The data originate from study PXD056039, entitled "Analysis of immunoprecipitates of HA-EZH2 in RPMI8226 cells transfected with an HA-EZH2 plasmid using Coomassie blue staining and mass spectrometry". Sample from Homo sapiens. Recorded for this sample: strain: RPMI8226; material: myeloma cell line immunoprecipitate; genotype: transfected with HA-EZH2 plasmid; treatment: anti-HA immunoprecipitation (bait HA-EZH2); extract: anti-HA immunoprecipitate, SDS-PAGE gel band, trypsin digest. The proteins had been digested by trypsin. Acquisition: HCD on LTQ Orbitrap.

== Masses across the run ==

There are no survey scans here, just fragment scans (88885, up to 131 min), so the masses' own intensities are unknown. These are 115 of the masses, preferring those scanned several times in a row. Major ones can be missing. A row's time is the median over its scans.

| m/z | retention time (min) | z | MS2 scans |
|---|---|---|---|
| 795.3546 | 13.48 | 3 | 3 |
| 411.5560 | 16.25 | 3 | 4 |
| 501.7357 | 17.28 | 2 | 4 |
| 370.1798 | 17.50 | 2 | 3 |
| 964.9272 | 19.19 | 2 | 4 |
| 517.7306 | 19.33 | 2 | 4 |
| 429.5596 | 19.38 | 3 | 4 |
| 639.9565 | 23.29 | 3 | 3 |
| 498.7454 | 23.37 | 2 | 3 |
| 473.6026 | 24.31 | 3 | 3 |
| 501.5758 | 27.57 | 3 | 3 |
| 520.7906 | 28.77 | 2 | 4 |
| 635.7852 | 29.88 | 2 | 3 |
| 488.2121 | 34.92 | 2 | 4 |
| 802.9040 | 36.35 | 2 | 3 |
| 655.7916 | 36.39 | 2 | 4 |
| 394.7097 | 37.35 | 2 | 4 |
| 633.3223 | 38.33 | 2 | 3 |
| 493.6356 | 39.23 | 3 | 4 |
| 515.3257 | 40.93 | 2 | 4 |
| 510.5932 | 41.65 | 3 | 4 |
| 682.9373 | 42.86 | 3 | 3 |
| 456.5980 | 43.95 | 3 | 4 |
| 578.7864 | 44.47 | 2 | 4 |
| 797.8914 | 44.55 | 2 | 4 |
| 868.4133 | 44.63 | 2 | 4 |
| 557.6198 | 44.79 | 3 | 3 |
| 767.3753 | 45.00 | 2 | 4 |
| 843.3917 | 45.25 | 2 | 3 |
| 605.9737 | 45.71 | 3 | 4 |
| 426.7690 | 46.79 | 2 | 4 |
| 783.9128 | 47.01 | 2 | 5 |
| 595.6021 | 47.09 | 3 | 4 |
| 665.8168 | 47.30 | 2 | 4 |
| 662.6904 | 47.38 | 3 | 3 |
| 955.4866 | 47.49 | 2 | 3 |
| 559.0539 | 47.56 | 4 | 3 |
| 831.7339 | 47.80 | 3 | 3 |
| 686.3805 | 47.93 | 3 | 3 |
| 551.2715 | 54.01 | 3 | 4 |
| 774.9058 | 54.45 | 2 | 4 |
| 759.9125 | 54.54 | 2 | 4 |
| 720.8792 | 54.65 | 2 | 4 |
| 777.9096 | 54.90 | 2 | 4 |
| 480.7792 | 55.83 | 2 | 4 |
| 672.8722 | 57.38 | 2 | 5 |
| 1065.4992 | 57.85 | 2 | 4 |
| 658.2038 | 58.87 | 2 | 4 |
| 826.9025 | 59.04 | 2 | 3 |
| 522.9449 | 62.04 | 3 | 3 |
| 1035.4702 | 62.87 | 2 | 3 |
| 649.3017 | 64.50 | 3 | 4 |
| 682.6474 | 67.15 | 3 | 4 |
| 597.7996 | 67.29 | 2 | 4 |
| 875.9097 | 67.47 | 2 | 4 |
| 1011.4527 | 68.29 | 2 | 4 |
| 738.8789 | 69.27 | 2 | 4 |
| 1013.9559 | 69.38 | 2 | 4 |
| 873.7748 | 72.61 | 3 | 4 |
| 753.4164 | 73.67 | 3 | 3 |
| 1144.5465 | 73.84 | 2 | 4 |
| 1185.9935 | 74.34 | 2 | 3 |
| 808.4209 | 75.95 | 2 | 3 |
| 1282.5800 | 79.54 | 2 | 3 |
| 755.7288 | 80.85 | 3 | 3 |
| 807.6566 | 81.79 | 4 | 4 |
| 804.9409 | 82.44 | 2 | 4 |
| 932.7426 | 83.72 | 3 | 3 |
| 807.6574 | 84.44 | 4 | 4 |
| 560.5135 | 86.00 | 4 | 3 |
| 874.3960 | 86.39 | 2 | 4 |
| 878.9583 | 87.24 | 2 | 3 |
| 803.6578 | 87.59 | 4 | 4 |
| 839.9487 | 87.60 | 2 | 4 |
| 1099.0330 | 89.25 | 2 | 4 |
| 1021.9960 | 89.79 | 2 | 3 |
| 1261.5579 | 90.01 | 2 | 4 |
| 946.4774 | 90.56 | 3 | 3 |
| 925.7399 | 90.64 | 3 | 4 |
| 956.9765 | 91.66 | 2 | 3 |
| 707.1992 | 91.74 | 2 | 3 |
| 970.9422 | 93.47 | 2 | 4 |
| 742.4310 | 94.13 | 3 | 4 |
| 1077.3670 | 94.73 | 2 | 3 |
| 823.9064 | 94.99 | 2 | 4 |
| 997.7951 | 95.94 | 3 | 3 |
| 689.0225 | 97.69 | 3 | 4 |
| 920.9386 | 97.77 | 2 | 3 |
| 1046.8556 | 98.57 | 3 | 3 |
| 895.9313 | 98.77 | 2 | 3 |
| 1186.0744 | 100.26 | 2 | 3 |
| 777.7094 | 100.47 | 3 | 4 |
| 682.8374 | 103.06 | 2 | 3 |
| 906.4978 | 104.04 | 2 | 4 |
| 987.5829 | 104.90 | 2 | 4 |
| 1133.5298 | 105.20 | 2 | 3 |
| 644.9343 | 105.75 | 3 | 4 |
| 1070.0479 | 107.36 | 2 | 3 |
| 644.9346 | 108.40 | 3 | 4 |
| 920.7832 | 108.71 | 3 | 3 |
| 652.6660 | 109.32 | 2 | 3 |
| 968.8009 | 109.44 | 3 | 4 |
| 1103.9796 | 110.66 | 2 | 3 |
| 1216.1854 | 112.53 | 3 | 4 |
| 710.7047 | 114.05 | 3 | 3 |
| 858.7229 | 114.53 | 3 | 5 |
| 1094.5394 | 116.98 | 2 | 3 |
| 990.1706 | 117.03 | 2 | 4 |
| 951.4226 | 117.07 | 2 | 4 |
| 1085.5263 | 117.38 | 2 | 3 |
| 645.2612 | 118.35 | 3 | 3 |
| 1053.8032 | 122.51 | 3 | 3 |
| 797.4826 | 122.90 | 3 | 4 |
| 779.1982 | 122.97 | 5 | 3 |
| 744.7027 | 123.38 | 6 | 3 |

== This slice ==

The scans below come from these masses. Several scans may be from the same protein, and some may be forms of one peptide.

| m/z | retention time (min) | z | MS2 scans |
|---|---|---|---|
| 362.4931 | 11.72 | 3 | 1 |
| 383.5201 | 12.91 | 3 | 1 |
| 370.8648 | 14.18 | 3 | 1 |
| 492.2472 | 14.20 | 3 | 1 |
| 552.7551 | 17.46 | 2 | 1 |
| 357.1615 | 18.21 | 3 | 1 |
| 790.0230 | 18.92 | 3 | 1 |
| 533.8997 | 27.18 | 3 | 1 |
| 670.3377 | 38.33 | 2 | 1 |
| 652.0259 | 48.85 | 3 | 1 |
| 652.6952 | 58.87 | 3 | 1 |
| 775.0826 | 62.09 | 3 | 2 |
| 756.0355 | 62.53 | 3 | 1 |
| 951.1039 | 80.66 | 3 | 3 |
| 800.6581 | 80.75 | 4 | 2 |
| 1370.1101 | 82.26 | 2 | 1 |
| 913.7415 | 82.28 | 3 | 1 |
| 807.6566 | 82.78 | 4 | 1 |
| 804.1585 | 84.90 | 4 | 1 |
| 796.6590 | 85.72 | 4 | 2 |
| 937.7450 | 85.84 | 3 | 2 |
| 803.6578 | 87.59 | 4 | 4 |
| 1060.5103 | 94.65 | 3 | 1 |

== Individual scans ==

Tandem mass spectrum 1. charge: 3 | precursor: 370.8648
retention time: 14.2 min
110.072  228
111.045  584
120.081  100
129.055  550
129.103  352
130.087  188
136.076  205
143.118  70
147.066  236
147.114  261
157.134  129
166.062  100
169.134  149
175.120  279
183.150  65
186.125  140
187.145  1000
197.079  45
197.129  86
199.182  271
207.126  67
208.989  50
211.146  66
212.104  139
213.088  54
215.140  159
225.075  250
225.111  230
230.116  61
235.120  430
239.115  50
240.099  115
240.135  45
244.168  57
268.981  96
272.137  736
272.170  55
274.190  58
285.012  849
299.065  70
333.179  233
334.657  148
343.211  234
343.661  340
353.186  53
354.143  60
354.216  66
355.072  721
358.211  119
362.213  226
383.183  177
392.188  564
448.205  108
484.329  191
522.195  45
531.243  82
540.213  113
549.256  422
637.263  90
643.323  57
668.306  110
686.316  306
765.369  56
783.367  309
Annotation: [(187.145, "a2"), (392.188, "y7++"), (549.256, "y5"), (129.103, "y1-H2O"), (343.661, "y6++"), (783.367, "y7"), (686.316, "y6"), (147.114, "y1"), (333.179, "y3"), (110.072, "Imm-H"), (130.087, "y1-NH3"), (383.183, "y7-H2O++"), (215.140, "b2"), (334.657, "y6-H2O++"), (668.306, "y6-H2O"), (448.205, "y4"), (637.263, "int. PHTDGE"), (197.129, "b2-H2O"), (531.243, "y5-H2O"), (354.143, "int. HTD")]
Leading candidate: TLIPHTDGEK
Probability correct: 99%
Close rivals: none found
From: Transcription factor AP-4 (TFAP4, Q01664)

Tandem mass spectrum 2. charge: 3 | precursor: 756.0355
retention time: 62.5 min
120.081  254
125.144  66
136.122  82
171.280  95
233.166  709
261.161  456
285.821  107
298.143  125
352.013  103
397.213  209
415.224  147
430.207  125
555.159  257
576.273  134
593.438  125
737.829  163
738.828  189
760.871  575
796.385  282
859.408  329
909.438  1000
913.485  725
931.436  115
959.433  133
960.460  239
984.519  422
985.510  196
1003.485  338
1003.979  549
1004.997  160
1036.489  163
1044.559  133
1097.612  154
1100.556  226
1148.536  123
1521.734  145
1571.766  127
Annotation: [(909.438, "y17++"), (233.166, "a2"), (760.871, "y14++"), (1003.979, "y19++ iso1"), (261.161, "b2"), (1003.485, "y19++"), (859.408, "y7"), (796.385, "y15++"), (120.081, "Imm-F"), (1100.556, "y10"), (576.273, "y5"), (430.207, "y7++"), (298.143, "int. PEA"), (1148.536, "b11-H2O")]
Leading candidate: IFSTPEAPGEHGLAPWEQGSR
Probability correct: 90%
Close rivals: none found
From: Rho GTPase-activating protein 8 (ARHGAP8, P85298)

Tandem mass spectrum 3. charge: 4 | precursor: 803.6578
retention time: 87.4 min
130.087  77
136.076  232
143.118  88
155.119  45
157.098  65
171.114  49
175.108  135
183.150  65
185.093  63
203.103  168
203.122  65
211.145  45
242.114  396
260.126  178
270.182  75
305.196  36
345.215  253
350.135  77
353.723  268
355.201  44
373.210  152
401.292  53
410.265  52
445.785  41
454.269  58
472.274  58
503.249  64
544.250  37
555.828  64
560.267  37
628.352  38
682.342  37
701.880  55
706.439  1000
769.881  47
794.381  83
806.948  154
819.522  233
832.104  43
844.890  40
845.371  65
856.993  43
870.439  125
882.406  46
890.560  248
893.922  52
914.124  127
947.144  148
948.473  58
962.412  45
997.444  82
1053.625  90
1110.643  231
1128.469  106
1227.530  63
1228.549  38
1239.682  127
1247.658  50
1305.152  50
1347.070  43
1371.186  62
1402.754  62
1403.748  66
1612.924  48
Annotation: [(706.439, "y6"), (242.114, "b3-H2O"), (353.723, "y6++"), (345.215, "y6-NH3++"), (890.560, "y8"), (819.522, "y7"), (136.076, "Imm-Y"), (1110.643, "y10"), (260.126, "b3"), (203.103, "b2"), (806.948, "y14++"), (373.210, "b4"), (947.144, "y26+++"), (175.108, "a2"), (914.124, "y25+++"), (1239.682, "y11"), (870.439, "y24+++"), (1053.625, "y9"), (143.118, "int. GI-CO"), (350.135, "int. YEG"), (270.182, "int. GIV"), (1403.748, "y12 iso1"), (183.150, "int. PI-CO"), (157.098, "int. GV"), (555.828, "y10++"), (503.249, "int. PIYE"), (185.093, "b2-H2O"), (1402.754, "y12"), (454.269, "b5-H2O"), (472.274, "b5"), (701.880, "y12++"), (401.292, "y3"), (410.265, "y7++"), (1247.658, "y23++"), (1305.152, "y24++"), (171.114, "int. GI"), (211.145, "int. PI"), (355.201, "b4-H2O"), (832.104, "y23+++"), (445.785, "y8++"), (305.196, "y5++")]
Leading candidate: TTGIVMDS[+27.9949]GDGVTHTVPIYEGYALPHAILR
Probability correct: 40%
Close rivals: TTGIVMDSGDGVTHT[+27.9949]VPIYEGYALPHAILR 25%; TTGIVMDSGDGVT[+27.9949]HTVPIYEGYALPHAILR 20%
The doubt is over which residue is modified.
From: Actin, cytoplasmic 1 (ACTB, P60709) (or a close relative)

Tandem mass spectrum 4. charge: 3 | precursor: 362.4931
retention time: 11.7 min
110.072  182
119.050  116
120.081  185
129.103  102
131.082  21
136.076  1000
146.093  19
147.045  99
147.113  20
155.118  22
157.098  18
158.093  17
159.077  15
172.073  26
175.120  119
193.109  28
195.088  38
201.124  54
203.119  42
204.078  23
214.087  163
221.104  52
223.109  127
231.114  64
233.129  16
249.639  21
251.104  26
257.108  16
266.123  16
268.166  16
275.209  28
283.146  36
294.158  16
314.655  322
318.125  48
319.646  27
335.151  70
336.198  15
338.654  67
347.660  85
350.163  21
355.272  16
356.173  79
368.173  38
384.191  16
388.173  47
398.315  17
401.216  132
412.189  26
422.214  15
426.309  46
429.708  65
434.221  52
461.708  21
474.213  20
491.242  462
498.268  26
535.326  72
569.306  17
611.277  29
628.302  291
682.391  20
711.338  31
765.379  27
Annotation: [(136.076, "Imm-Y"), (491.242, "y4"), (314.655, "y5++"), (628.302, "y5"), (120.081, "Imm-F"), (110.072, "Imm-H"), (175.120, "y1"), (129.103, "int. GV-CO"), (356.173, "y6-CH4SO++"), (335.151, "y2"), (429.708, "y7-CH4SO++"), (434.221, "y3"), (318.125, "y2-NH3"), (388.173, "y6++"), (195.088, "int. HG"), (283.146, "a2"), (711.338, "y6-CH4SO"), (611.277, "y5-NH3"), (461.708, "y7++"), (474.213, "y4-NH3"), (157.098, "int. GV"), (158.093, "y1-NH3"), (294.158, "int. HGV")]
Leading candidate: YFM[+15.9949]HGVC[+57.0215]R
Probability correct: 99%
Close rivals: none found
From: E3 ubiquitin-protein ligase makorin-2 (MKRN2, Q9H000)

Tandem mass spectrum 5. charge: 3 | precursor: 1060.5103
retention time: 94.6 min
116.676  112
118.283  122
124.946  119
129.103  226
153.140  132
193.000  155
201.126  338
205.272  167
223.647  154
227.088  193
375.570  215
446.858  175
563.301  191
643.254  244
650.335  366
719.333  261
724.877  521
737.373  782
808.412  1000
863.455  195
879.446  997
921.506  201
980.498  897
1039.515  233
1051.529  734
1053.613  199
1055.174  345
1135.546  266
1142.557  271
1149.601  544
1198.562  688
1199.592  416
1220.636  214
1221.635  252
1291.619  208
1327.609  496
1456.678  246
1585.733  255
Annotation: [(808.412, "y8"), (879.446, "y9"), (980.498, "y10"), (737.373, "y7"), (1051.529, "y11"), (1198.562, "y12"), (1149.601, "b9"), (724.877, "b12++"), (1327.609, "y13"), (650.335, "y6"), (201.126, "a2"), (719.333, "y14-H2O++"), (1221.635, "b10 iso1"), (129.103, "y1-H2O"), (1220.636, "b10"), (563.301, "y5")]
Leading candidate: DIKEKLC[+57.0215]YVALDFEQEM[+15.9949]ATAASSSSLEK
Probability correct: 90%
Close rivals: none found
From: Actin, cytoplasmic 1 (ACTB, P60709) (or a close relative)

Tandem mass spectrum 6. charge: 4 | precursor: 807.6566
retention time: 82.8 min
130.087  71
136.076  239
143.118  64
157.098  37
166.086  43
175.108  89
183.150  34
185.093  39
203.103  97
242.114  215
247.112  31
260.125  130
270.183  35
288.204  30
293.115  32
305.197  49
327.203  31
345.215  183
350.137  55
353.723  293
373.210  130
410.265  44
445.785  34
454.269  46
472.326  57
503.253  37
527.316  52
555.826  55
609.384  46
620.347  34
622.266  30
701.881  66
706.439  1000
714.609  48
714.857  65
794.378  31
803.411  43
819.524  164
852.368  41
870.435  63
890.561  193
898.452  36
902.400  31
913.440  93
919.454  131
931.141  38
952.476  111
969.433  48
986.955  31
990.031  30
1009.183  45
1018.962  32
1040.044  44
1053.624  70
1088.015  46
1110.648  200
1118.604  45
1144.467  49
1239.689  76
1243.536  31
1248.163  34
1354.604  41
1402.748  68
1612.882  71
Annotation: [(706.439, "y6"), (353.723, "y6++"), (136.076, "Imm-Y"), (242.114, "b3-H2O"), (1110.648, "y10"), (890.561, "y8"), (345.215, "a4"), (819.524, "y7"), (919.454, "y25+++"), (260.125, "b3"), (373.210, "b4"), (952.476, "y26+++"), (203.103, "b2"), (913.440, "b18++"), (175.108, "a2"), (1239.689, "y11"), (1612.882, "y14"), (1053.624, "y9"), (1402.748, "y12"), (701.881, "y12++"), (870.435, "y24+++"), (472.326, "y4"), (350.137, "int. YEG"), (555.826, "y10++"), (527.316, "y9++"), (305.197, "y5++"), (454.269, "b5-H2O"), (609.384, "y5"), (1009.183, "y28+++"), (410.265, "y7++"), (185.093, "b2-H2O"), (157.098, "int. GV"), (503.253, "int. PIYE"), (270.183, "int. GIV"), (445.785, "y8++"), (620.347, "y11++"), (293.115, "int. YE"), (247.112, "int. VM[+15.9949]"), (288.204, "y2")]
Leading candidate: TTGIVM[+15.9949]DSGDGVTHT[+27.9949]VPIYEGYALPHAILR
Probability correct: 35%
Close rivals: TTGIVM[+15.9949]DSGDGVT[+27.9949]HTVPIYEGYALPHAILR 30%; TTGIVM[+15.9949]DS[+27.9949]GDGVTHTVPIYEGYALPHAILR 20%
The doubt is over which residue is modified.
From: Actin, cytoplasmic 1 (ACTB, P60709) (or a close relative)

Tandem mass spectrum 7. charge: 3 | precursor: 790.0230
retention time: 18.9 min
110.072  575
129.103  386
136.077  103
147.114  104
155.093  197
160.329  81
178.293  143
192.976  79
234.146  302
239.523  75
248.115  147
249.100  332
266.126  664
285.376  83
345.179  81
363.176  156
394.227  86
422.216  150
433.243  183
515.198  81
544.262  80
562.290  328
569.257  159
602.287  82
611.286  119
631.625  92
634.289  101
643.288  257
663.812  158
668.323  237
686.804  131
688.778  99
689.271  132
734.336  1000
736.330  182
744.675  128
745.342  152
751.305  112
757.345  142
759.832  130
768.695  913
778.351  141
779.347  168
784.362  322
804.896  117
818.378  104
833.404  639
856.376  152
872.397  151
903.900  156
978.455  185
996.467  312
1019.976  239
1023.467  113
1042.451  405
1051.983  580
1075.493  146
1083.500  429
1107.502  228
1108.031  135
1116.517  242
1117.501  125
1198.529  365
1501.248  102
Annotation: [(734.336, "y7"), (768.695, "precursor-CH4SO+++"), (266.126, "b2"), (833.404, "y8"), (1051.983, "y20++"), (110.072, "Imm-H"), (1083.500, "y10"), (1042.451, "b10"), (129.103, "y1-H2O"), (1198.529, "y11"), (249.100, "b2-NH3"), (562.290, "y5"), (996.467, "y9"), (234.146, "y2"), (643.288, "b12++"), (1019.976, "y20-CH4SO++"), (668.323, "b6"), (1107.502, "y21-NH3++"), (978.455, "y9-H2O"), (433.243, "y4"), (569.257, "b5"), (663.812, "y12++"), (903.900, "b17++"), (363.176, "b7++"), (422.216, "b4"), (248.115, "b2-H2O"), (686.804, "b13++"), (759.832, "b14-NH3++"), (1023.467, "y19++"), (147.114, "y1"), (136.077, "Imm-Y"), (634.289, "b12-H2O++"), (345.179, "y3-NH3")]
Leading candidate: HQGVM[+15.9949]VGMGQ[+0.9840]KDSYVGDEAQSK
Probability correct: 98%
Close rivals: none found
From: Actin, cytoplasmic 1 (ACTB, P60709) (or a close relative)

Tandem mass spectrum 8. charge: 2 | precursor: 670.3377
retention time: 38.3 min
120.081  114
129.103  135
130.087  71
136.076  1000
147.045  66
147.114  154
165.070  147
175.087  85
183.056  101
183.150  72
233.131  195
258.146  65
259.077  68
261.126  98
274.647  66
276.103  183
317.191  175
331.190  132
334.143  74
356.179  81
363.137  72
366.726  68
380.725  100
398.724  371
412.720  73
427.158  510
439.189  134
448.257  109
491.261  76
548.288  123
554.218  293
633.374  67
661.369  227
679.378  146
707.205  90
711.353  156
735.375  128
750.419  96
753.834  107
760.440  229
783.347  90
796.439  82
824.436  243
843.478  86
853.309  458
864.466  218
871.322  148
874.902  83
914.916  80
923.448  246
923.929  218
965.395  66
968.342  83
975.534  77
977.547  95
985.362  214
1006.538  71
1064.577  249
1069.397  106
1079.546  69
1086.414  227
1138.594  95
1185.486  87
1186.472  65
Annotation: [(1064.577, "y10"), (661.369, "y6-H2O"), (864.466, "y8"), (276.103, "b2"), (147.114, "y1"), (679.378, "y6"), (129.103, "y1-H2O"), (331.190, "y6-H2O++"), (120.081, "Imm-F"), (750.419, "y7"), (977.547, "y9"), (363.137, "b3"), (130.087, "y1-NH3"), (259.077, "b2-NH3")]
Leading candidate: M[+15.9949]QSINAGFQSLK
Probability correct: 99%
Close rivals: none found
From: Transcription factor AP-4 (TFAP4, Q01664)

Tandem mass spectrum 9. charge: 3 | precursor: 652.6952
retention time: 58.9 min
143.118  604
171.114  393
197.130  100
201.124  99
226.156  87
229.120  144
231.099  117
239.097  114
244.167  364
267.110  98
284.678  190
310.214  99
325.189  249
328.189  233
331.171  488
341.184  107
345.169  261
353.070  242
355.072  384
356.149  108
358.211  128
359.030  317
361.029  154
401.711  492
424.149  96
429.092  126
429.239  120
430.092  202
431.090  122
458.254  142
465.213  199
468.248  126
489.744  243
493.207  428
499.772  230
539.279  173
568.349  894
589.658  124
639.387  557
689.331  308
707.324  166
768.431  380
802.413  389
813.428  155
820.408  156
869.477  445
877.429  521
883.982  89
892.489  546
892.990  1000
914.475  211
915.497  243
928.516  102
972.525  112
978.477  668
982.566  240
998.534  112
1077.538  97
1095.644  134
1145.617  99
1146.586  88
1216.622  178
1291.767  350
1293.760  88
Annotation: none
Leading candidate: no peptide assigned
Several fragments fit a peptide of similar m/z: VAPEEHPVLLTEAPLNPK (3+, m/z 652.03): b2 171.114, y2 244.167, y3 358.211, y5 568.349, y6 639.387, y8 869.477, y10 1095.644, y12 1291.767

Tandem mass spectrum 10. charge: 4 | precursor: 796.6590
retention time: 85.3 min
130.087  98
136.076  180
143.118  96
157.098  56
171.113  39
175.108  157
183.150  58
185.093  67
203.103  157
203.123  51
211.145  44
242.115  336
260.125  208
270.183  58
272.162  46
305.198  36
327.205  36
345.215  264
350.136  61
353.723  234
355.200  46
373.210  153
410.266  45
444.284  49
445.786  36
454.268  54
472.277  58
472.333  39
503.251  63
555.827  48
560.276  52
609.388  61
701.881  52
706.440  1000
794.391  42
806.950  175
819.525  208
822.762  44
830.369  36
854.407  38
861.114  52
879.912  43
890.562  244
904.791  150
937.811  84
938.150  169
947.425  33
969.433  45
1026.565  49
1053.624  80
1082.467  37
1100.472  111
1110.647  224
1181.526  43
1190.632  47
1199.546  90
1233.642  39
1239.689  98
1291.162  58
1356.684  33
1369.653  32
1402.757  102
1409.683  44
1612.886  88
Annotation: [(706.440, "y6"), (242.115, "b3-H2O"), (345.215, "a4"), (890.562, "y8"), (353.723, "y6++"), (1110.647, "y10"), (819.525, "y7"), (260.125, "b3"), (136.076, "Imm-Y"), (806.950, "y14++"), (938.150, "y26+++ iso1"), (203.103, "b2"), (175.108, "a2"), (373.210, "b4"), (904.791, "y25+++"), (1402.757, "y12"), (1239.689, "y11"), (143.118, "int. GI-CO"), (1612.886, "y14"), (937.811, "y26+++"), (1053.624, "y9"), (185.093, "b2-H2O"), (503.251, "int. PIYE"), (609.388, "y5"), (350.136, "int. YEG"), (472.277, "b5"), (270.183, "int. GIV"), (1291.162, "y24++"), (183.150, "int. PI-CO"), (157.098, "int. GV"), (454.268, "b5-H2O"), (560.276, "int. PIYEG"), (701.881, "y12++"), (861.114, "y24+++"), (444.284, "a5"), (555.827, "y10++"), (355.200, "b4-H2O"), (272.162, "int. TGI"), (410.266, "y7++"), (211.145, "int. PI"), (822.762, "y23+++"), (1233.642, "y23++"), (171.113, "int. GI"), (305.198, "y5++"), (445.786, "y8++"), (1356.684, "y25++")]
Leading candidate: TTGIVMDSGDGVTHTVPIYEGYALPHAILR
Probability correct: 99%
Close rivals: none found
From: Actin, cytoplasmic 1 (ACTB, P60709) (or a close relative)

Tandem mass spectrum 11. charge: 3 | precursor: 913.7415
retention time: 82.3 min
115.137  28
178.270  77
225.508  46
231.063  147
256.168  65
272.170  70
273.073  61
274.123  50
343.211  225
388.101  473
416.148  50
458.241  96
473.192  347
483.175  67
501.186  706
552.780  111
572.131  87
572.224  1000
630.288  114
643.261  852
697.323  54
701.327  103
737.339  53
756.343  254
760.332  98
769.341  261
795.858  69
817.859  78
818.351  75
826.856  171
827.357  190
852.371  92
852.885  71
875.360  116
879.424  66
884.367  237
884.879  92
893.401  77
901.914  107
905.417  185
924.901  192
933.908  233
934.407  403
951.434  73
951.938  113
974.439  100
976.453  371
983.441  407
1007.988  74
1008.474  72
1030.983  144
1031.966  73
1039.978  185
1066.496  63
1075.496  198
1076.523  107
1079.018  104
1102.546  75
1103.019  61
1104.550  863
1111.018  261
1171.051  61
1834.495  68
Annotation: [(1104.550, "y11"), (976.453, "y10"), (343.211, "y3"), (905.417, "y9"), (231.063, "b2"), (630.288, "y6"), (552.780, "y11++"), (701.327, "y7"), (458.241, "y4")]
Leading candidate: DDDIAALVVDN[+0.9840]GSGMC[+57.0215]KAGFAGDDAPR picked at isotope +1
Probability correct: 85%
Close rivals: none found
From: Actin, cytoplasmic 1 (ACTB, P60709)

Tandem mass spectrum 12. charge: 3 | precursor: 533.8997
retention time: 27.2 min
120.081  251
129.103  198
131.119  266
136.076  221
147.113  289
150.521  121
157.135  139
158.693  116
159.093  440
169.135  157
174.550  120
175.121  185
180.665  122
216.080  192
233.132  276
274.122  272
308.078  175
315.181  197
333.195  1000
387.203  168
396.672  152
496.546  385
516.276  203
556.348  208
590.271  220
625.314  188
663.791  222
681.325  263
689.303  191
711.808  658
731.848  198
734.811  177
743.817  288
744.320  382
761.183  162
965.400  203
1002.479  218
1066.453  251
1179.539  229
Annotation: [(711.808, "y11-CH4SO++"), (744.320, "y11++ iso1"), (147.113, "y1"), (743.817, "y11++"), (274.122, "b2"), (1066.453, "y8"), (120.081, "Imm-F"), (1179.539, "y9"), (663.791, "y10++"), (590.271, "y9++"), (965.400, "y7"), (129.103, "y1-H2O"), (689.303, "y5"), (734.811, "y11-H2O++")]
Leading candidate: IC[+57.0215]M[+15.9949]LTFEHEM[+15.9949]EK
Probability correct: 99%
Close rivals: none found
From: E3 ubiquitin-protein ligase makorin-2 (MKRN2, Q9H000)

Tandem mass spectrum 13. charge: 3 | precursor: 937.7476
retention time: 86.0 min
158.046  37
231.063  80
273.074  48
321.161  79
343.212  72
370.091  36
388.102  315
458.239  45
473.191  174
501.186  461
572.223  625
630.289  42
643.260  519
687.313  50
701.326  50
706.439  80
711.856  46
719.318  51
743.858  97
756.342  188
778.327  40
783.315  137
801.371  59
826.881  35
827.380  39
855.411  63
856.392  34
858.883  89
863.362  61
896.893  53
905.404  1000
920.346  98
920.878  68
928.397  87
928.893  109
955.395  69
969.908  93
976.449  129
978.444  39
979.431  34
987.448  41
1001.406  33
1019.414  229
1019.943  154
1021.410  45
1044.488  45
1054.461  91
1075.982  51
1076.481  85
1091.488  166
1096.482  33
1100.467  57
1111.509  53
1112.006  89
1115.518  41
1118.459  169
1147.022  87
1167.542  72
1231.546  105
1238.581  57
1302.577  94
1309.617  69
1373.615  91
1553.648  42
Annotation: [(905.404, "y9"), (1091.488, "b22++"), (976.449, "y10"), (1112.006, "y23++ iso1"), (1076.481, "y22++ iso1"), (343.212, "y3"), (1111.509, "y23++"), (1075.982, "y22++"), (701.326, "y7"), (458.239, "y4"), (630.289, "y6")]
Leading candidate: MDDDIAALVVDNGSGMCKAGFAGDDAPR
Probability correct: 65%
Close rivals: none found
From: Actin, cytoplasmic 1 (ACTB, P60709), if the peptide is right

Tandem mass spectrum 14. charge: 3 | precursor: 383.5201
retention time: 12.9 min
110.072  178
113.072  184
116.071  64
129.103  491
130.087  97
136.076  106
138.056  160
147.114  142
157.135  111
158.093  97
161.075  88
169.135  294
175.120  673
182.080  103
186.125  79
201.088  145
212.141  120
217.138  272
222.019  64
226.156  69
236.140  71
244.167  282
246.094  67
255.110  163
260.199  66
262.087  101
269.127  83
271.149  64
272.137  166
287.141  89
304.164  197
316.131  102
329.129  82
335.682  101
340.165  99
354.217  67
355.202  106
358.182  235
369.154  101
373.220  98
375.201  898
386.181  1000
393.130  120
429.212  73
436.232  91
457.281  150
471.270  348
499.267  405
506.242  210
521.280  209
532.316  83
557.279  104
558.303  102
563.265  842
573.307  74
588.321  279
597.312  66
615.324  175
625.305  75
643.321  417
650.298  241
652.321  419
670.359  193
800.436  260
Annotation: [(386.181, "b3"), (375.201, "y3"), (563.265, "y5"), (175.120, "y1"), (643.321, "b6"), (499.267, "b4"), (471.270, "a4"), (650.298, "y6"), (358.182, "a3"), (506.242, "y4"), (304.164, "y2"), (615.324, "a6"), (272.137, "b2"), (255.110, "b2-NH3"), (201.088, "int. AE"), (369.154, "b3-NH3"), (158.093, "y1-NH3"), (287.141, "y2-NH3"), (625.305, "b6-H2O")]
Leading candidate: DRNLSGMAER
Probability correct: 99%
Close rivals: none found
From: E3 ubiquitin-protein ligase makorin-2 (MKRN2, Q9H000)

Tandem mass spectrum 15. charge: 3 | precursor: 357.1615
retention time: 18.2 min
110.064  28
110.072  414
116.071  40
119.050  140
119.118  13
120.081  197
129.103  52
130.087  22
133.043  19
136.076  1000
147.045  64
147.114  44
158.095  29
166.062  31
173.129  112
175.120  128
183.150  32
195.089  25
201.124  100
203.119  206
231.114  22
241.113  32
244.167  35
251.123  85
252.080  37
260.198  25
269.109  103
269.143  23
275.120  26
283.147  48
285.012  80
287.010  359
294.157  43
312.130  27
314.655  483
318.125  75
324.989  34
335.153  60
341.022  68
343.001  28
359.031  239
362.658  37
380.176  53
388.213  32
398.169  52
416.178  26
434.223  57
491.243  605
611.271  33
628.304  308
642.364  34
Relative to scan 4, this peptide measures about 15.99 Da lighter. Shared peaks include that scan's y1, y2, y3, y4, y5 and y5++. Moved by the same mass, divided by the ion's charge: scan 4's y6++ to 380.176.
Annotation: [(136.076, "Imm-Y"), (491.243, "y4"), (314.655, "y5++"), (110.072, "Imm-H"), (628.304, "y5"), (120.081, "Imm-F"), (175.120, "y1"), (269.109, "int. MH"), (318.125, "y2-NH3"), (335.153, "y2"), (434.223, "y3"), (380.176, "y6++"), (283.147, "a2"), (294.157, "int. HGV"), (611.271, "y5-NH3"), (241.113, "int. MH-CO"), (158.095, "y1-NH3"), (416.178, "int. FMH"), (195.089, "int. HG"), (133.043, "Imm-C(cam)")]
Leading candidate: YFMHGVC[+57.0215]R
Probability correct: 99%
Close rivals: none found
From: E3 ubiquitin-protein ligase makorin-2 (MKRN2, Q9H000)

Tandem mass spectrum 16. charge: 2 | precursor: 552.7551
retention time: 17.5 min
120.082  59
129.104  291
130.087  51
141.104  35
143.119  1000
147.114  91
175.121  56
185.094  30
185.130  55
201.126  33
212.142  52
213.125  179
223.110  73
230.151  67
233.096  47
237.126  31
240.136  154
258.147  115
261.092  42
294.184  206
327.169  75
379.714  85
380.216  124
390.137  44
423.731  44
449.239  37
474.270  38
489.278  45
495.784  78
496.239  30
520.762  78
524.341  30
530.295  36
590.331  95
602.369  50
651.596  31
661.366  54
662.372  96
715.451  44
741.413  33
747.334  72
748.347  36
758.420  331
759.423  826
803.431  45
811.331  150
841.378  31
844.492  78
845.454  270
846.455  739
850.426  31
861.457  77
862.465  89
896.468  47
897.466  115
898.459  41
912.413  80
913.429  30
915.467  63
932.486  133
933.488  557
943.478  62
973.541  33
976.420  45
Annotation: [(129.104, "y1-H2O"), (294.184, "y2"), (811.331, "b7"), (147.114, "y1"), (912.413, "y8-CH4SO"), (520.762, "precursor-CH4SO++"), (747.334, "b7-CH4SO"), (120.082, "Imm-F"), (130.087, "y1-NH3"), (976.420, "y8"), (841.378, "y7-CH4SO"), (496.239, "y4")]
Leading candidate: KAM[+15.9949]FDSDFK
Probability correct: 90%
Close rivals: none found
From: PCI domain-containing protein 2 (PCID2, Q5JVF3)

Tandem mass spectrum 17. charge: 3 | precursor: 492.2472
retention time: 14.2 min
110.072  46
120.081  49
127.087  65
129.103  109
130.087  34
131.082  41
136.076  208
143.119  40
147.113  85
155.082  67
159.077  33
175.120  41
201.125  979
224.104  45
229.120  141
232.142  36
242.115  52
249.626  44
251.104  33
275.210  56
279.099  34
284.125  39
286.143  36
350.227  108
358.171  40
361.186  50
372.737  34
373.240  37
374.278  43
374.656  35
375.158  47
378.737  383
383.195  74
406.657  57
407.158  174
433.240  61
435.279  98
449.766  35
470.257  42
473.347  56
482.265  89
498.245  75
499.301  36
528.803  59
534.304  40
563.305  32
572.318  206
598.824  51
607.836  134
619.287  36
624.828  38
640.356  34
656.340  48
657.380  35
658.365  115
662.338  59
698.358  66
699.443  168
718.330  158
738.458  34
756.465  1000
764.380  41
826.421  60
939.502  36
Annotation: [(136.076, "Imm-Y"), (498.245, "y4"), (698.358, "y6"), (826.421, "y7"), (598.824, "y10++"), (361.186, "y3"), (656.340, "y11++"), (110.072, "Imm-H"), (249.626, "y4++"), (470.257, "y8++"), (175.120, "y1"), (534.304, "y9++"), (232.142, "y2"), (939.502, "y8"), (279.099, "b2"), (251.104, "a2")]
Leading candidate: YDEKLQSLHEGR
Probability correct: 90%
Close rivals: none found
From: Rho GTPase-activating protein 8 (ARHGAP8, P85298)
Likely also present: DIGPEVVKK (2+, m/z 492.79): y1 147.113, b2 229.120, y2 275.210, b3 286.143, y3 374.278, b4 383.195, y4 473.347, y6 699.443, y7 756.465

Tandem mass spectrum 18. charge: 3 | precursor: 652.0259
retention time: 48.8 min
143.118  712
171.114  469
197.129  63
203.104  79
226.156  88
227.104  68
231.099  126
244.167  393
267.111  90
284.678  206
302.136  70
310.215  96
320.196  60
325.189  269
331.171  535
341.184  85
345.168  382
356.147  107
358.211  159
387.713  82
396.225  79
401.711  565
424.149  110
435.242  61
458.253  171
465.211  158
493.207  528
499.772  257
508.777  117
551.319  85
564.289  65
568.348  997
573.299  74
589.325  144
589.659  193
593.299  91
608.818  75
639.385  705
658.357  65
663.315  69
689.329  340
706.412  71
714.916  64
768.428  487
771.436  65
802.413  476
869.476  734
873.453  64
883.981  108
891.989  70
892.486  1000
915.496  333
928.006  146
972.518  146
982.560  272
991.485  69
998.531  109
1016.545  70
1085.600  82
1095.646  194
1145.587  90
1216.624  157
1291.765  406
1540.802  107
Annotation: [(892.486, "y16++"), (568.348, "y5"), (869.476, "y8"), (143.118, "a2"), (639.385, "y6"), (493.207, "int. PEEH"), (768.428, "y7"), (171.114, "b2"), (1291.765, "y12"), (244.167, "y2"), (689.329, "int. PEEHPV"), (982.560, "y9"), (325.189, "int. PLN"), (284.678, "y5++"), (1095.646, "y10"), (358.211, "y3"), (928.006, "y17++"), (972.518, "b9"), (231.099, "int. TE"), (883.981, "y16-NH3++"), (356.147, "int. PEE"), (310.215, "int. PVL"), (267.111, "int. EH"), (226.156, "y2-H2O"), (551.319, "y5-NH3"), (341.184, "y3-NH3"), (1085.600, "b10"), (396.225, "int. APLN"), (203.104, "int. TE-CO"), (302.136, "int. TEA"), (663.315, "b6"), (227.104, "int. PE"), (658.357, "b12++"), (714.916, "y13++"), (197.129, "int. PV"), (435.242, "y8++"), (320.196, "y6++")]
Leading candidate: VAPEEHPVLLTEAPLNPK
Probability correct: 99%
Close rivals: none found
From: Actin, cytoplasmic 1 (ACTB, P60709) (or a close relative)

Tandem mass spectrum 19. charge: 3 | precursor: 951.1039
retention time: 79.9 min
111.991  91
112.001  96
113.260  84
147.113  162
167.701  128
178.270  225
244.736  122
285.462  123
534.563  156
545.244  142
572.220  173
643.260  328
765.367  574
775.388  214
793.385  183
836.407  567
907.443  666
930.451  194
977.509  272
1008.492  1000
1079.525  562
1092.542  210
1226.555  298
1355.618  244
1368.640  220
Annotation: [(1008.492, "y10"), (907.443, "y9"), (765.367, "y7"), (836.407, "y8"), (1079.525, "y11"), (1226.555, "y12"), (977.509, "b8"), (1355.618, "y13"), (1368.640, "b11"), (775.388, "b6-H2O"), (1092.542, "b9"), (793.385, "b6"), (147.113, "y1")]
Leading candidate: EKLC[+57.0215]YVALDFEQEM[+15.9949]ATAAS[+27.9949]SSSLEK
Probability correct: 20%
Close rivals: EKLC[+57.0215]YVALDFEQEM[+15.9949]ATAASS[+27.9949]SSLEK 20%; EKLC[+57.0215]YVALDFEQEM[+15.9949]ATAASSS[+27.9949]SLEK 20%; EKLC[+57.0215]YVALDFEQEM[+15.9949]ATAASSSS[+27.9949]LEK 20%
The doubt is over which residue is modified.
From: Actin, cytoplasmic 1 (ACTB, P60709) (or a close relative)

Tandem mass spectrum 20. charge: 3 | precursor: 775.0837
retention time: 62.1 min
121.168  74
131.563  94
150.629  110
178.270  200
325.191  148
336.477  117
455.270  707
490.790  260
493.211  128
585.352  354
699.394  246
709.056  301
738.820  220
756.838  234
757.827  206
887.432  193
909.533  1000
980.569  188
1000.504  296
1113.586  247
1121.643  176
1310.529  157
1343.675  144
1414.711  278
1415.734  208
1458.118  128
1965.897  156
Annotation: [(909.533, "y8"), (455.270, "y8++"), (585.352, "y5"), (709.056, "y19+++"), (490.790, "y9++"), (699.394, "y6"), (887.432, "b8"), (980.569, "y9"), (325.191, "int. PLN"), (493.211, "int. PEEH")]
Leading candidate: [+27.9949]-VAPEEHPVLLTEAPLNPKANR
Probability correct: 35%
Close rivals: none found
From: Actin, cytoplasmic 1 (ACTB, P60709) (or a close relative), if the peptide is right

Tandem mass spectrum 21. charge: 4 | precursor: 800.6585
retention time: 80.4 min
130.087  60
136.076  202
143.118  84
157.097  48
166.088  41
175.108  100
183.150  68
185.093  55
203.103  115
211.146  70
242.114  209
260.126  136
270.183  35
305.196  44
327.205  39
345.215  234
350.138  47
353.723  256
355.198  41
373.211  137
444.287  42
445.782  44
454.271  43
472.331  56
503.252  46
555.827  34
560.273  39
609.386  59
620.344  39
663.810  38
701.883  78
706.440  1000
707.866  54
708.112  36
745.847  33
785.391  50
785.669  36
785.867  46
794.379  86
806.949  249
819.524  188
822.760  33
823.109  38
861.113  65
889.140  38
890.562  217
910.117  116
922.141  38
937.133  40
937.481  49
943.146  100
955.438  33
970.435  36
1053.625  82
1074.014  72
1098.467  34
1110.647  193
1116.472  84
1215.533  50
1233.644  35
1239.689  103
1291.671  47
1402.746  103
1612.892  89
Relative to scan 10, the neutral mass is about 16.00 Da heavier. Shared peaks include scan 10's y11, y12, y12++, y14, y14++, y23++, y23+++ and y24+++. Moved by the same mass, divided by the ion's charge: that scan's y26+++ to 943.146.
Annotation: [(706.440, "y6"), (353.723, "y6++"), (806.949, "y14++"), (345.215, "a4"), (890.562, "y8"), (242.114, "b3-H2O"), (136.076, "Imm-Y"), (1110.647, "y10"), (819.524, "y7"), (373.211, "b4"), (260.126, "b3"), (203.103, "b2"), (1239.689, "y11"), (1402.746, "y12"), (943.146, "y26+++"), (175.108, "a2"), (1612.892, "y14"), (794.379, "b16++"), (1053.625, "y9"), (701.883, "y12++"), (1074.014, "b21++"), (211.146, "int. PI"), (183.150, "int. PI-CO"), (861.113, "y24+++"), (609.386, "y5"), (472.331, "y4"), (185.093, "b2-H2O"), (157.097, "int. GV"), (350.138, "int. YEG"), (503.252, "int. PIYE"), (445.782, "y8++"), (305.196, "y5++"), (454.271, "b5-H2O"), (355.198, "b4-H2O"), (620.344, "y11++"), (560.273, "int. PIYEG"), (1233.644, "y23++"), (270.183, "int. GIV"), (555.827, "y10++"), (822.760, "y23+++")]
Leading candidate: TTGIVM[+15.9949]DSGDGVTHTVPIYEGYALPHAILR
Probability correct: 99%
Close rivals: none found
From: Actin, cytoplasmic 1 (ACTB, P60709) (or a close relative)

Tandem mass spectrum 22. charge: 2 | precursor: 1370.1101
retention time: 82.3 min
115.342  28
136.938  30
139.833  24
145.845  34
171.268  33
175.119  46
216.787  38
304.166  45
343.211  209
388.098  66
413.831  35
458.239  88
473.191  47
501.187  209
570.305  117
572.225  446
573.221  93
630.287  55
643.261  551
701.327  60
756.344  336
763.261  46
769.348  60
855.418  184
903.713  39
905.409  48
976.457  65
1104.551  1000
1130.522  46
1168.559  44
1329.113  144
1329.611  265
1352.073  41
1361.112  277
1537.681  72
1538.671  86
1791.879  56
Annotation: [(1104.551, "y11"), (1361.112, "precursor-NH3++"), (343.211, "y3"), (458.239, "y4"), (976.457, "y10"), (701.327, "y7"), (630.287, "y6"), (905.409, "y9"), (175.119, "y1")]
Leading candidate: DDDIAALVVDN[+0.9840]GSGMC[+57.0215]KAGFAGDDAPR picked at isotope +1
Probability correct: 70%
Close rivals: DDDIAALVVDNGSGMC[+57.0215]KAGFAGDDAPR picked at isotope +2 20%
The extra dalton could be deamidation or an isotope peak.
From: Actin, cytoplasmic 1 (ACTB, P60709)

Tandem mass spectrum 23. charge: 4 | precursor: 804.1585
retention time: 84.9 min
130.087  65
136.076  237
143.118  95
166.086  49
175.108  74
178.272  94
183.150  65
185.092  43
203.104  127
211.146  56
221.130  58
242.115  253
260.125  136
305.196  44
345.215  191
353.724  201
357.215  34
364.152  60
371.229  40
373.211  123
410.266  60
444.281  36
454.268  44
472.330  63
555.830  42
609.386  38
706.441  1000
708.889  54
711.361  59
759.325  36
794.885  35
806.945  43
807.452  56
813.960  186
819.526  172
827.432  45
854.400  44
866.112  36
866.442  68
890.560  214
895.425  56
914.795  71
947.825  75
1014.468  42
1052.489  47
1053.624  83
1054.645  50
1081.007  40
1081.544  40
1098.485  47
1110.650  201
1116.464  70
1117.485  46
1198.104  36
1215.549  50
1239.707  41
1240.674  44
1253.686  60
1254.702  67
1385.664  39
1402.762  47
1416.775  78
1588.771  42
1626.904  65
Relative to scan 21, the neutral mass is about 14.00 Da heavier. Shared peaks include that scan's y5++, y6, y6++, y7, y8, y9, y10 and y10++. Moved by the same mass, divided by the ion's charge: that scan's b21++ to 1081.007, y12 to 1416.775, y12++ to 708.889, y14 to 1626.904, y14++ to 813.960.
Annotation: [(706.441, "y6"), (242.115, "b3-H2O"), (136.076, "Imm-Y"), (890.560, "y8"), (353.724, "y6++"), (1110.650, "y10"), (345.215, "y6-NH3++"), (813.960, "y14++"), (819.526, "y7"), (260.125, "b3"), (203.104, "b2"), (373.211, "b4"), (1053.624, "y9"), (1416.775, "y12"), (947.825, "y26+++"), (175.108, "a2"), (914.795, "y25+++"), (183.150, "int. PI-CO"), (1626.904, "y14"), (472.330, "y4"), (410.266, "y7++"), (364.152, "int. YE[+14.0157]G"), (211.146, "int. PI"), (708.889, "y12++"), (827.432, "y23+++"), (1240.674, "y23++"), (454.268, "b5-H2O"), (305.196, "y5++"), (185.092, "b2-H2O"), (555.830, "y10++"), (371.229, "int. TGIV"), (1081.007, "b21++"), (609.386, "y5")]
Leading candidate: TTGIVM[+15.9949]DSGDGVTHTVPIYE[+14.0157]GYALPHAILR
Probability correct: 85%
Close rivals: none found
From: Actin, cytoplasmic 1 (ACTB, P60709) (or a close relative)

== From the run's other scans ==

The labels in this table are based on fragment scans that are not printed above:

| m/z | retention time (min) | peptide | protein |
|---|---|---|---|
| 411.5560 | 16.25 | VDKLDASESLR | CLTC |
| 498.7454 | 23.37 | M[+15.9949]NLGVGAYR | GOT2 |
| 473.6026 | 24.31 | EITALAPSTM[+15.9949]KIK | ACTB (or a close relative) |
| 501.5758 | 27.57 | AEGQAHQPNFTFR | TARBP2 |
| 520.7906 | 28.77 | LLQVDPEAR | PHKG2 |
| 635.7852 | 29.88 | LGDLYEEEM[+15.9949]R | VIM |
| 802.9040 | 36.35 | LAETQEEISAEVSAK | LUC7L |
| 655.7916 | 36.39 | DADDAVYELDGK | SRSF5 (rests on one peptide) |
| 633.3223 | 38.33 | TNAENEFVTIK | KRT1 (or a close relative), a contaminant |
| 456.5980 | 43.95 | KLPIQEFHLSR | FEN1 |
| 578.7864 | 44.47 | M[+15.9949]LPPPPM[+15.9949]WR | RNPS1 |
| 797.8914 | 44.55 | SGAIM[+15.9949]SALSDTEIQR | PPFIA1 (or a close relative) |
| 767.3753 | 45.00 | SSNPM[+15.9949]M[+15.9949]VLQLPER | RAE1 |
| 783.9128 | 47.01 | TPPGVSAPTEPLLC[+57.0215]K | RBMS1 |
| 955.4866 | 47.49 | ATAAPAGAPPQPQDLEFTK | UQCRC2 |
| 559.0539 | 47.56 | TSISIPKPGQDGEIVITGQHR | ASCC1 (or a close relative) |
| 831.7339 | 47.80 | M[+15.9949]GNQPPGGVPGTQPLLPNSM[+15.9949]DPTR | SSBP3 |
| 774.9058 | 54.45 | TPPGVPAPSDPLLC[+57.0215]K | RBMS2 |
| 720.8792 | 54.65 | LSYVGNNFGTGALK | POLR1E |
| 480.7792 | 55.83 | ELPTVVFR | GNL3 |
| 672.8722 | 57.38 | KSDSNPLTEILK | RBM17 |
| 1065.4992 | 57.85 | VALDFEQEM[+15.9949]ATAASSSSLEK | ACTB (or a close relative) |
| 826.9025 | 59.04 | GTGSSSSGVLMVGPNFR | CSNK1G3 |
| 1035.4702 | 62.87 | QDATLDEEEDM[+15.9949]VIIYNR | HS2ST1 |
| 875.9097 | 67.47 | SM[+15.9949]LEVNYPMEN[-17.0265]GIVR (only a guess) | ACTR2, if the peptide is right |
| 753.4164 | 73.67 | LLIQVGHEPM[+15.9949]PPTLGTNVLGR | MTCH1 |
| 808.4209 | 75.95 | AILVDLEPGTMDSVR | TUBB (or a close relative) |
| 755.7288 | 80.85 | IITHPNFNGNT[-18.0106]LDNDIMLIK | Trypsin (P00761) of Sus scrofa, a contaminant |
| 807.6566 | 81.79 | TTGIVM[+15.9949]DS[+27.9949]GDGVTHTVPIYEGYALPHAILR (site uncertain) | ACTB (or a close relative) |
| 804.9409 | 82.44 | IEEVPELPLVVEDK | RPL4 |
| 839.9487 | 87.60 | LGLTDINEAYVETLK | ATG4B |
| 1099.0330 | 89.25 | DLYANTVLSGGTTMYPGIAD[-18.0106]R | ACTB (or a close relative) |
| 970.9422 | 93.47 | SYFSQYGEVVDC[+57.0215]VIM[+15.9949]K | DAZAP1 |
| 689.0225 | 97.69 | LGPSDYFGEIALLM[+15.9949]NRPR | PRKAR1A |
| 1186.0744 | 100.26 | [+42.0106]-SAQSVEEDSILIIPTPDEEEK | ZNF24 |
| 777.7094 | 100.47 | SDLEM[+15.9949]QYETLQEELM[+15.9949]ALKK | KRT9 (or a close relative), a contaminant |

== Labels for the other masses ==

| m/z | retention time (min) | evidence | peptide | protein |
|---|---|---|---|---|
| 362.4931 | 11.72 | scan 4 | YFM[+15.9949]HGVC[+57.0215]R | MKRN2 |
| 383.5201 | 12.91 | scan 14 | DRNLSGMAER | MKRN2 |
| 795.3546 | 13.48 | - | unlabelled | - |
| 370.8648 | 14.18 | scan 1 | TLIPHTDGEK | TFAP4 |
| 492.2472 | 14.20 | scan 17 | YDEKLQSLHEGR | ARHGAP8 |
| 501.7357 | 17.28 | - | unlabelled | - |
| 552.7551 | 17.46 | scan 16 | KAM[+15.9949]FDSDFK | PCID2 |
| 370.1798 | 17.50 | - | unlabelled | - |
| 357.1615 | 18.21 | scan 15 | YFMHGVC[+57.0215]R | MKRN2 |
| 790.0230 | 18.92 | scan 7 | HQGVM[+15.9949]VGMGQ[+0.9840]KDSYVGDEAQSK | ACTB (or a close relative) |
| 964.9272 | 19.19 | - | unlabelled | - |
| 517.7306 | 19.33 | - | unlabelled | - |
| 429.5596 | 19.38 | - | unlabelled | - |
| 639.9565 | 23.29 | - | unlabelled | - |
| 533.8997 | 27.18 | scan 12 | IC[+57.0215]M[+15.9949]LTFEHEM[+15.9949]EK | MKRN2 |
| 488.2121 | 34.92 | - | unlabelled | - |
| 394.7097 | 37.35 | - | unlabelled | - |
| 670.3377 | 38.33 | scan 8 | M[+15.9949]QSINAGFQSLK | TFAP4 |
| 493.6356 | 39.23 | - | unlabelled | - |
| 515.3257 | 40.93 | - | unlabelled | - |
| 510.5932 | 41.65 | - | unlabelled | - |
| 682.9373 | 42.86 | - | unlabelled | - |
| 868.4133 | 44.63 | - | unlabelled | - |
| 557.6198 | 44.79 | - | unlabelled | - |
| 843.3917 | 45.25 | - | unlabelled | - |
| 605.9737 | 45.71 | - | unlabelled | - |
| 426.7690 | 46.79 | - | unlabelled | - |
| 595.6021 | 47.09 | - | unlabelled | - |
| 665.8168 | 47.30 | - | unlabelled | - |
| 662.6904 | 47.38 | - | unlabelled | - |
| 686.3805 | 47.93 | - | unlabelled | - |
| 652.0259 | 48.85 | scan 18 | VAPEEHPVLLTEAPLNPK | ACTB (or a close relative) |
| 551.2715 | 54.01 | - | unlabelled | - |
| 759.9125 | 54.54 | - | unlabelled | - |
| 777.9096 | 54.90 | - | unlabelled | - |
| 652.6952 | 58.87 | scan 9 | unlabelled | - |
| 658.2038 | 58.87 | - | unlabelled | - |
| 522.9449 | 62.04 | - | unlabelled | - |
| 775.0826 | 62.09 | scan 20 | [+27.9949]-VAPEEHPVLLTEAPLNPKANR (only a guess) | ACTB (or a close relative), if the peptide is right |
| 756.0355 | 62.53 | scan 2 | IFSTPEAPGEHGLAPWEQGSR | ARHGAP8 |
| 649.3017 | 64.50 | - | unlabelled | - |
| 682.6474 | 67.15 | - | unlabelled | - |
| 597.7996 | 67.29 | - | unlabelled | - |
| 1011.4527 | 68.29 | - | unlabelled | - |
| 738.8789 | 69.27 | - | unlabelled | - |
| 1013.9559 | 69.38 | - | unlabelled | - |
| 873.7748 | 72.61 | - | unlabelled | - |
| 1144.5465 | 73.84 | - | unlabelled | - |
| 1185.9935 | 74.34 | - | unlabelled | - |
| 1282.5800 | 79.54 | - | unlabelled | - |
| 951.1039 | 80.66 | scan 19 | EKLC[+57.0215]YVALDFEQEM[+15.9949]ATAAS[+27.9949]SSSLEK (site uncertain) | ACTB (or a close relative) |
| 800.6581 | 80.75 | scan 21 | TTGIVM[+15.9949]DSGDGVTHTVPIYEGYALPHAILR | ACTB (or a close relative) |
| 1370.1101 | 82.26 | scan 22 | DDDIAALVVDN[+0.9840]GSGMC[+57.0215]KAGFAGDDAPR picked at isotope +1 (uncertain) | ACTB |
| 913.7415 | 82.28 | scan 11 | DDDIAALVVDN[+0.9840]GSGMC[+57.0215]KAGFAGDDAPR picked at isotope +1 | ACTB |
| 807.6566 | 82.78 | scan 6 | TTGIVM[+15.9949]DSGDGVTHT[+27.9949]VPIYEGYALPHAILR (site uncertain) | ACTB (or a close relative) |
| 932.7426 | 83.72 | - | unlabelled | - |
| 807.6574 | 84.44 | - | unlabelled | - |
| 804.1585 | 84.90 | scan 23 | TTGIVM[+15.9949]DSGDGVTHTVPIYE[+14.0157]GYALPHAILR | ACTB (or a close relative) |
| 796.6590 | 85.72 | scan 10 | TTGIVMDSGDGVTHTVPIYEGYALPHAILR | ACTB (or a close relative) |
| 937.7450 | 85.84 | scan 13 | MDDDIAALVVDNGSGMCKAGFAGDDAPR (uncertain) | ACTB, if the peptide is right |
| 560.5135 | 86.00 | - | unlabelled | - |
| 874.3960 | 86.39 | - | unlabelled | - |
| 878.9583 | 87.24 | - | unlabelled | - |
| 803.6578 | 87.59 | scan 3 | TTGIVMDS[+27.9949]GDGVTHTVPIYEGYALPHAILR (site uncertain) | ACTB (or a close relative) |
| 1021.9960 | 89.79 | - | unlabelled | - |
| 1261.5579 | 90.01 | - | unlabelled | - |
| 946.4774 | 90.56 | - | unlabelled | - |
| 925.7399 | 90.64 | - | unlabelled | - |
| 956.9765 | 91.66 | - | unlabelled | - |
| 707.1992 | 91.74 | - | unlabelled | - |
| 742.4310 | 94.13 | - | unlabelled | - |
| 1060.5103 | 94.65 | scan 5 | DIKEKLC[+57.0215]YVALDFEQEM[+15.9949]ATAASSSSLEK | ACTB (or a close relative) |
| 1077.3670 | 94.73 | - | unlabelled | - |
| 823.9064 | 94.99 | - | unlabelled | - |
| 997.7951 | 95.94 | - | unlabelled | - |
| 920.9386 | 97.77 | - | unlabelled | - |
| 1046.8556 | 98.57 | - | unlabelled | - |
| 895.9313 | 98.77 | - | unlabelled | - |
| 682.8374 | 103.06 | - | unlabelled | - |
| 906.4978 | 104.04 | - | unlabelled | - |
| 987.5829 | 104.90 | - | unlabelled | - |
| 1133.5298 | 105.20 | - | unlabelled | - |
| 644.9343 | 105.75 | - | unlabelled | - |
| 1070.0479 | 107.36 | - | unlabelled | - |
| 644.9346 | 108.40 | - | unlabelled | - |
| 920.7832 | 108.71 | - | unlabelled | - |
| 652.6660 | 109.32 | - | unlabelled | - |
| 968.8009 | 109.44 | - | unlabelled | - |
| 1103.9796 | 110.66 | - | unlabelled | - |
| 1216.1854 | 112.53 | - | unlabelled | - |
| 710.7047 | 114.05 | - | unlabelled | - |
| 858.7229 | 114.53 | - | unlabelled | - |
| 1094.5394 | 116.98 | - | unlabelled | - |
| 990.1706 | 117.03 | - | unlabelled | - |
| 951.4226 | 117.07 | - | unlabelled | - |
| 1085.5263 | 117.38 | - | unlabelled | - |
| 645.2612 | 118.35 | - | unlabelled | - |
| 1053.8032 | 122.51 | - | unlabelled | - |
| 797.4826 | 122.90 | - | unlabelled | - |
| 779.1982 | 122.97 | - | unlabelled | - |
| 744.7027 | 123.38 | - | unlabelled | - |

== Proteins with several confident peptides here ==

- Scans 1 and 8: 2 peptides of Transcription factor AP-4 (TFAP4, Q01664). These scans cover residues 61-82 of its 338 residues.
- Scans 2 and 17: 2 peptides of Rho GTPase-activating protein 8 (ARHGAP8, P85298). These scans cover residues 194-205 and 411-431 of its 464 residues.
- Scans 3, 5, 6, 7, 10, 11, 18, 19, 21, 22 and 23: 6 peptides of Actin, cytoplasmic 1 (ACTB, P60709). These scans cover residues 2-28, 40-61, 96-113, 148-177 and 211-238 of its 375 residues. 5 of the peptides could also come from a close relative. Scans 13 and 20 may belong here too.
- Scans 4, 12, 14 and 15: 3 peptides of E3 ubiquitin-protein ligase makorin-2 (MKRN2, Q9H000). These scans cover residues 10-17, 111-120 and 215-226 of its 416 residues.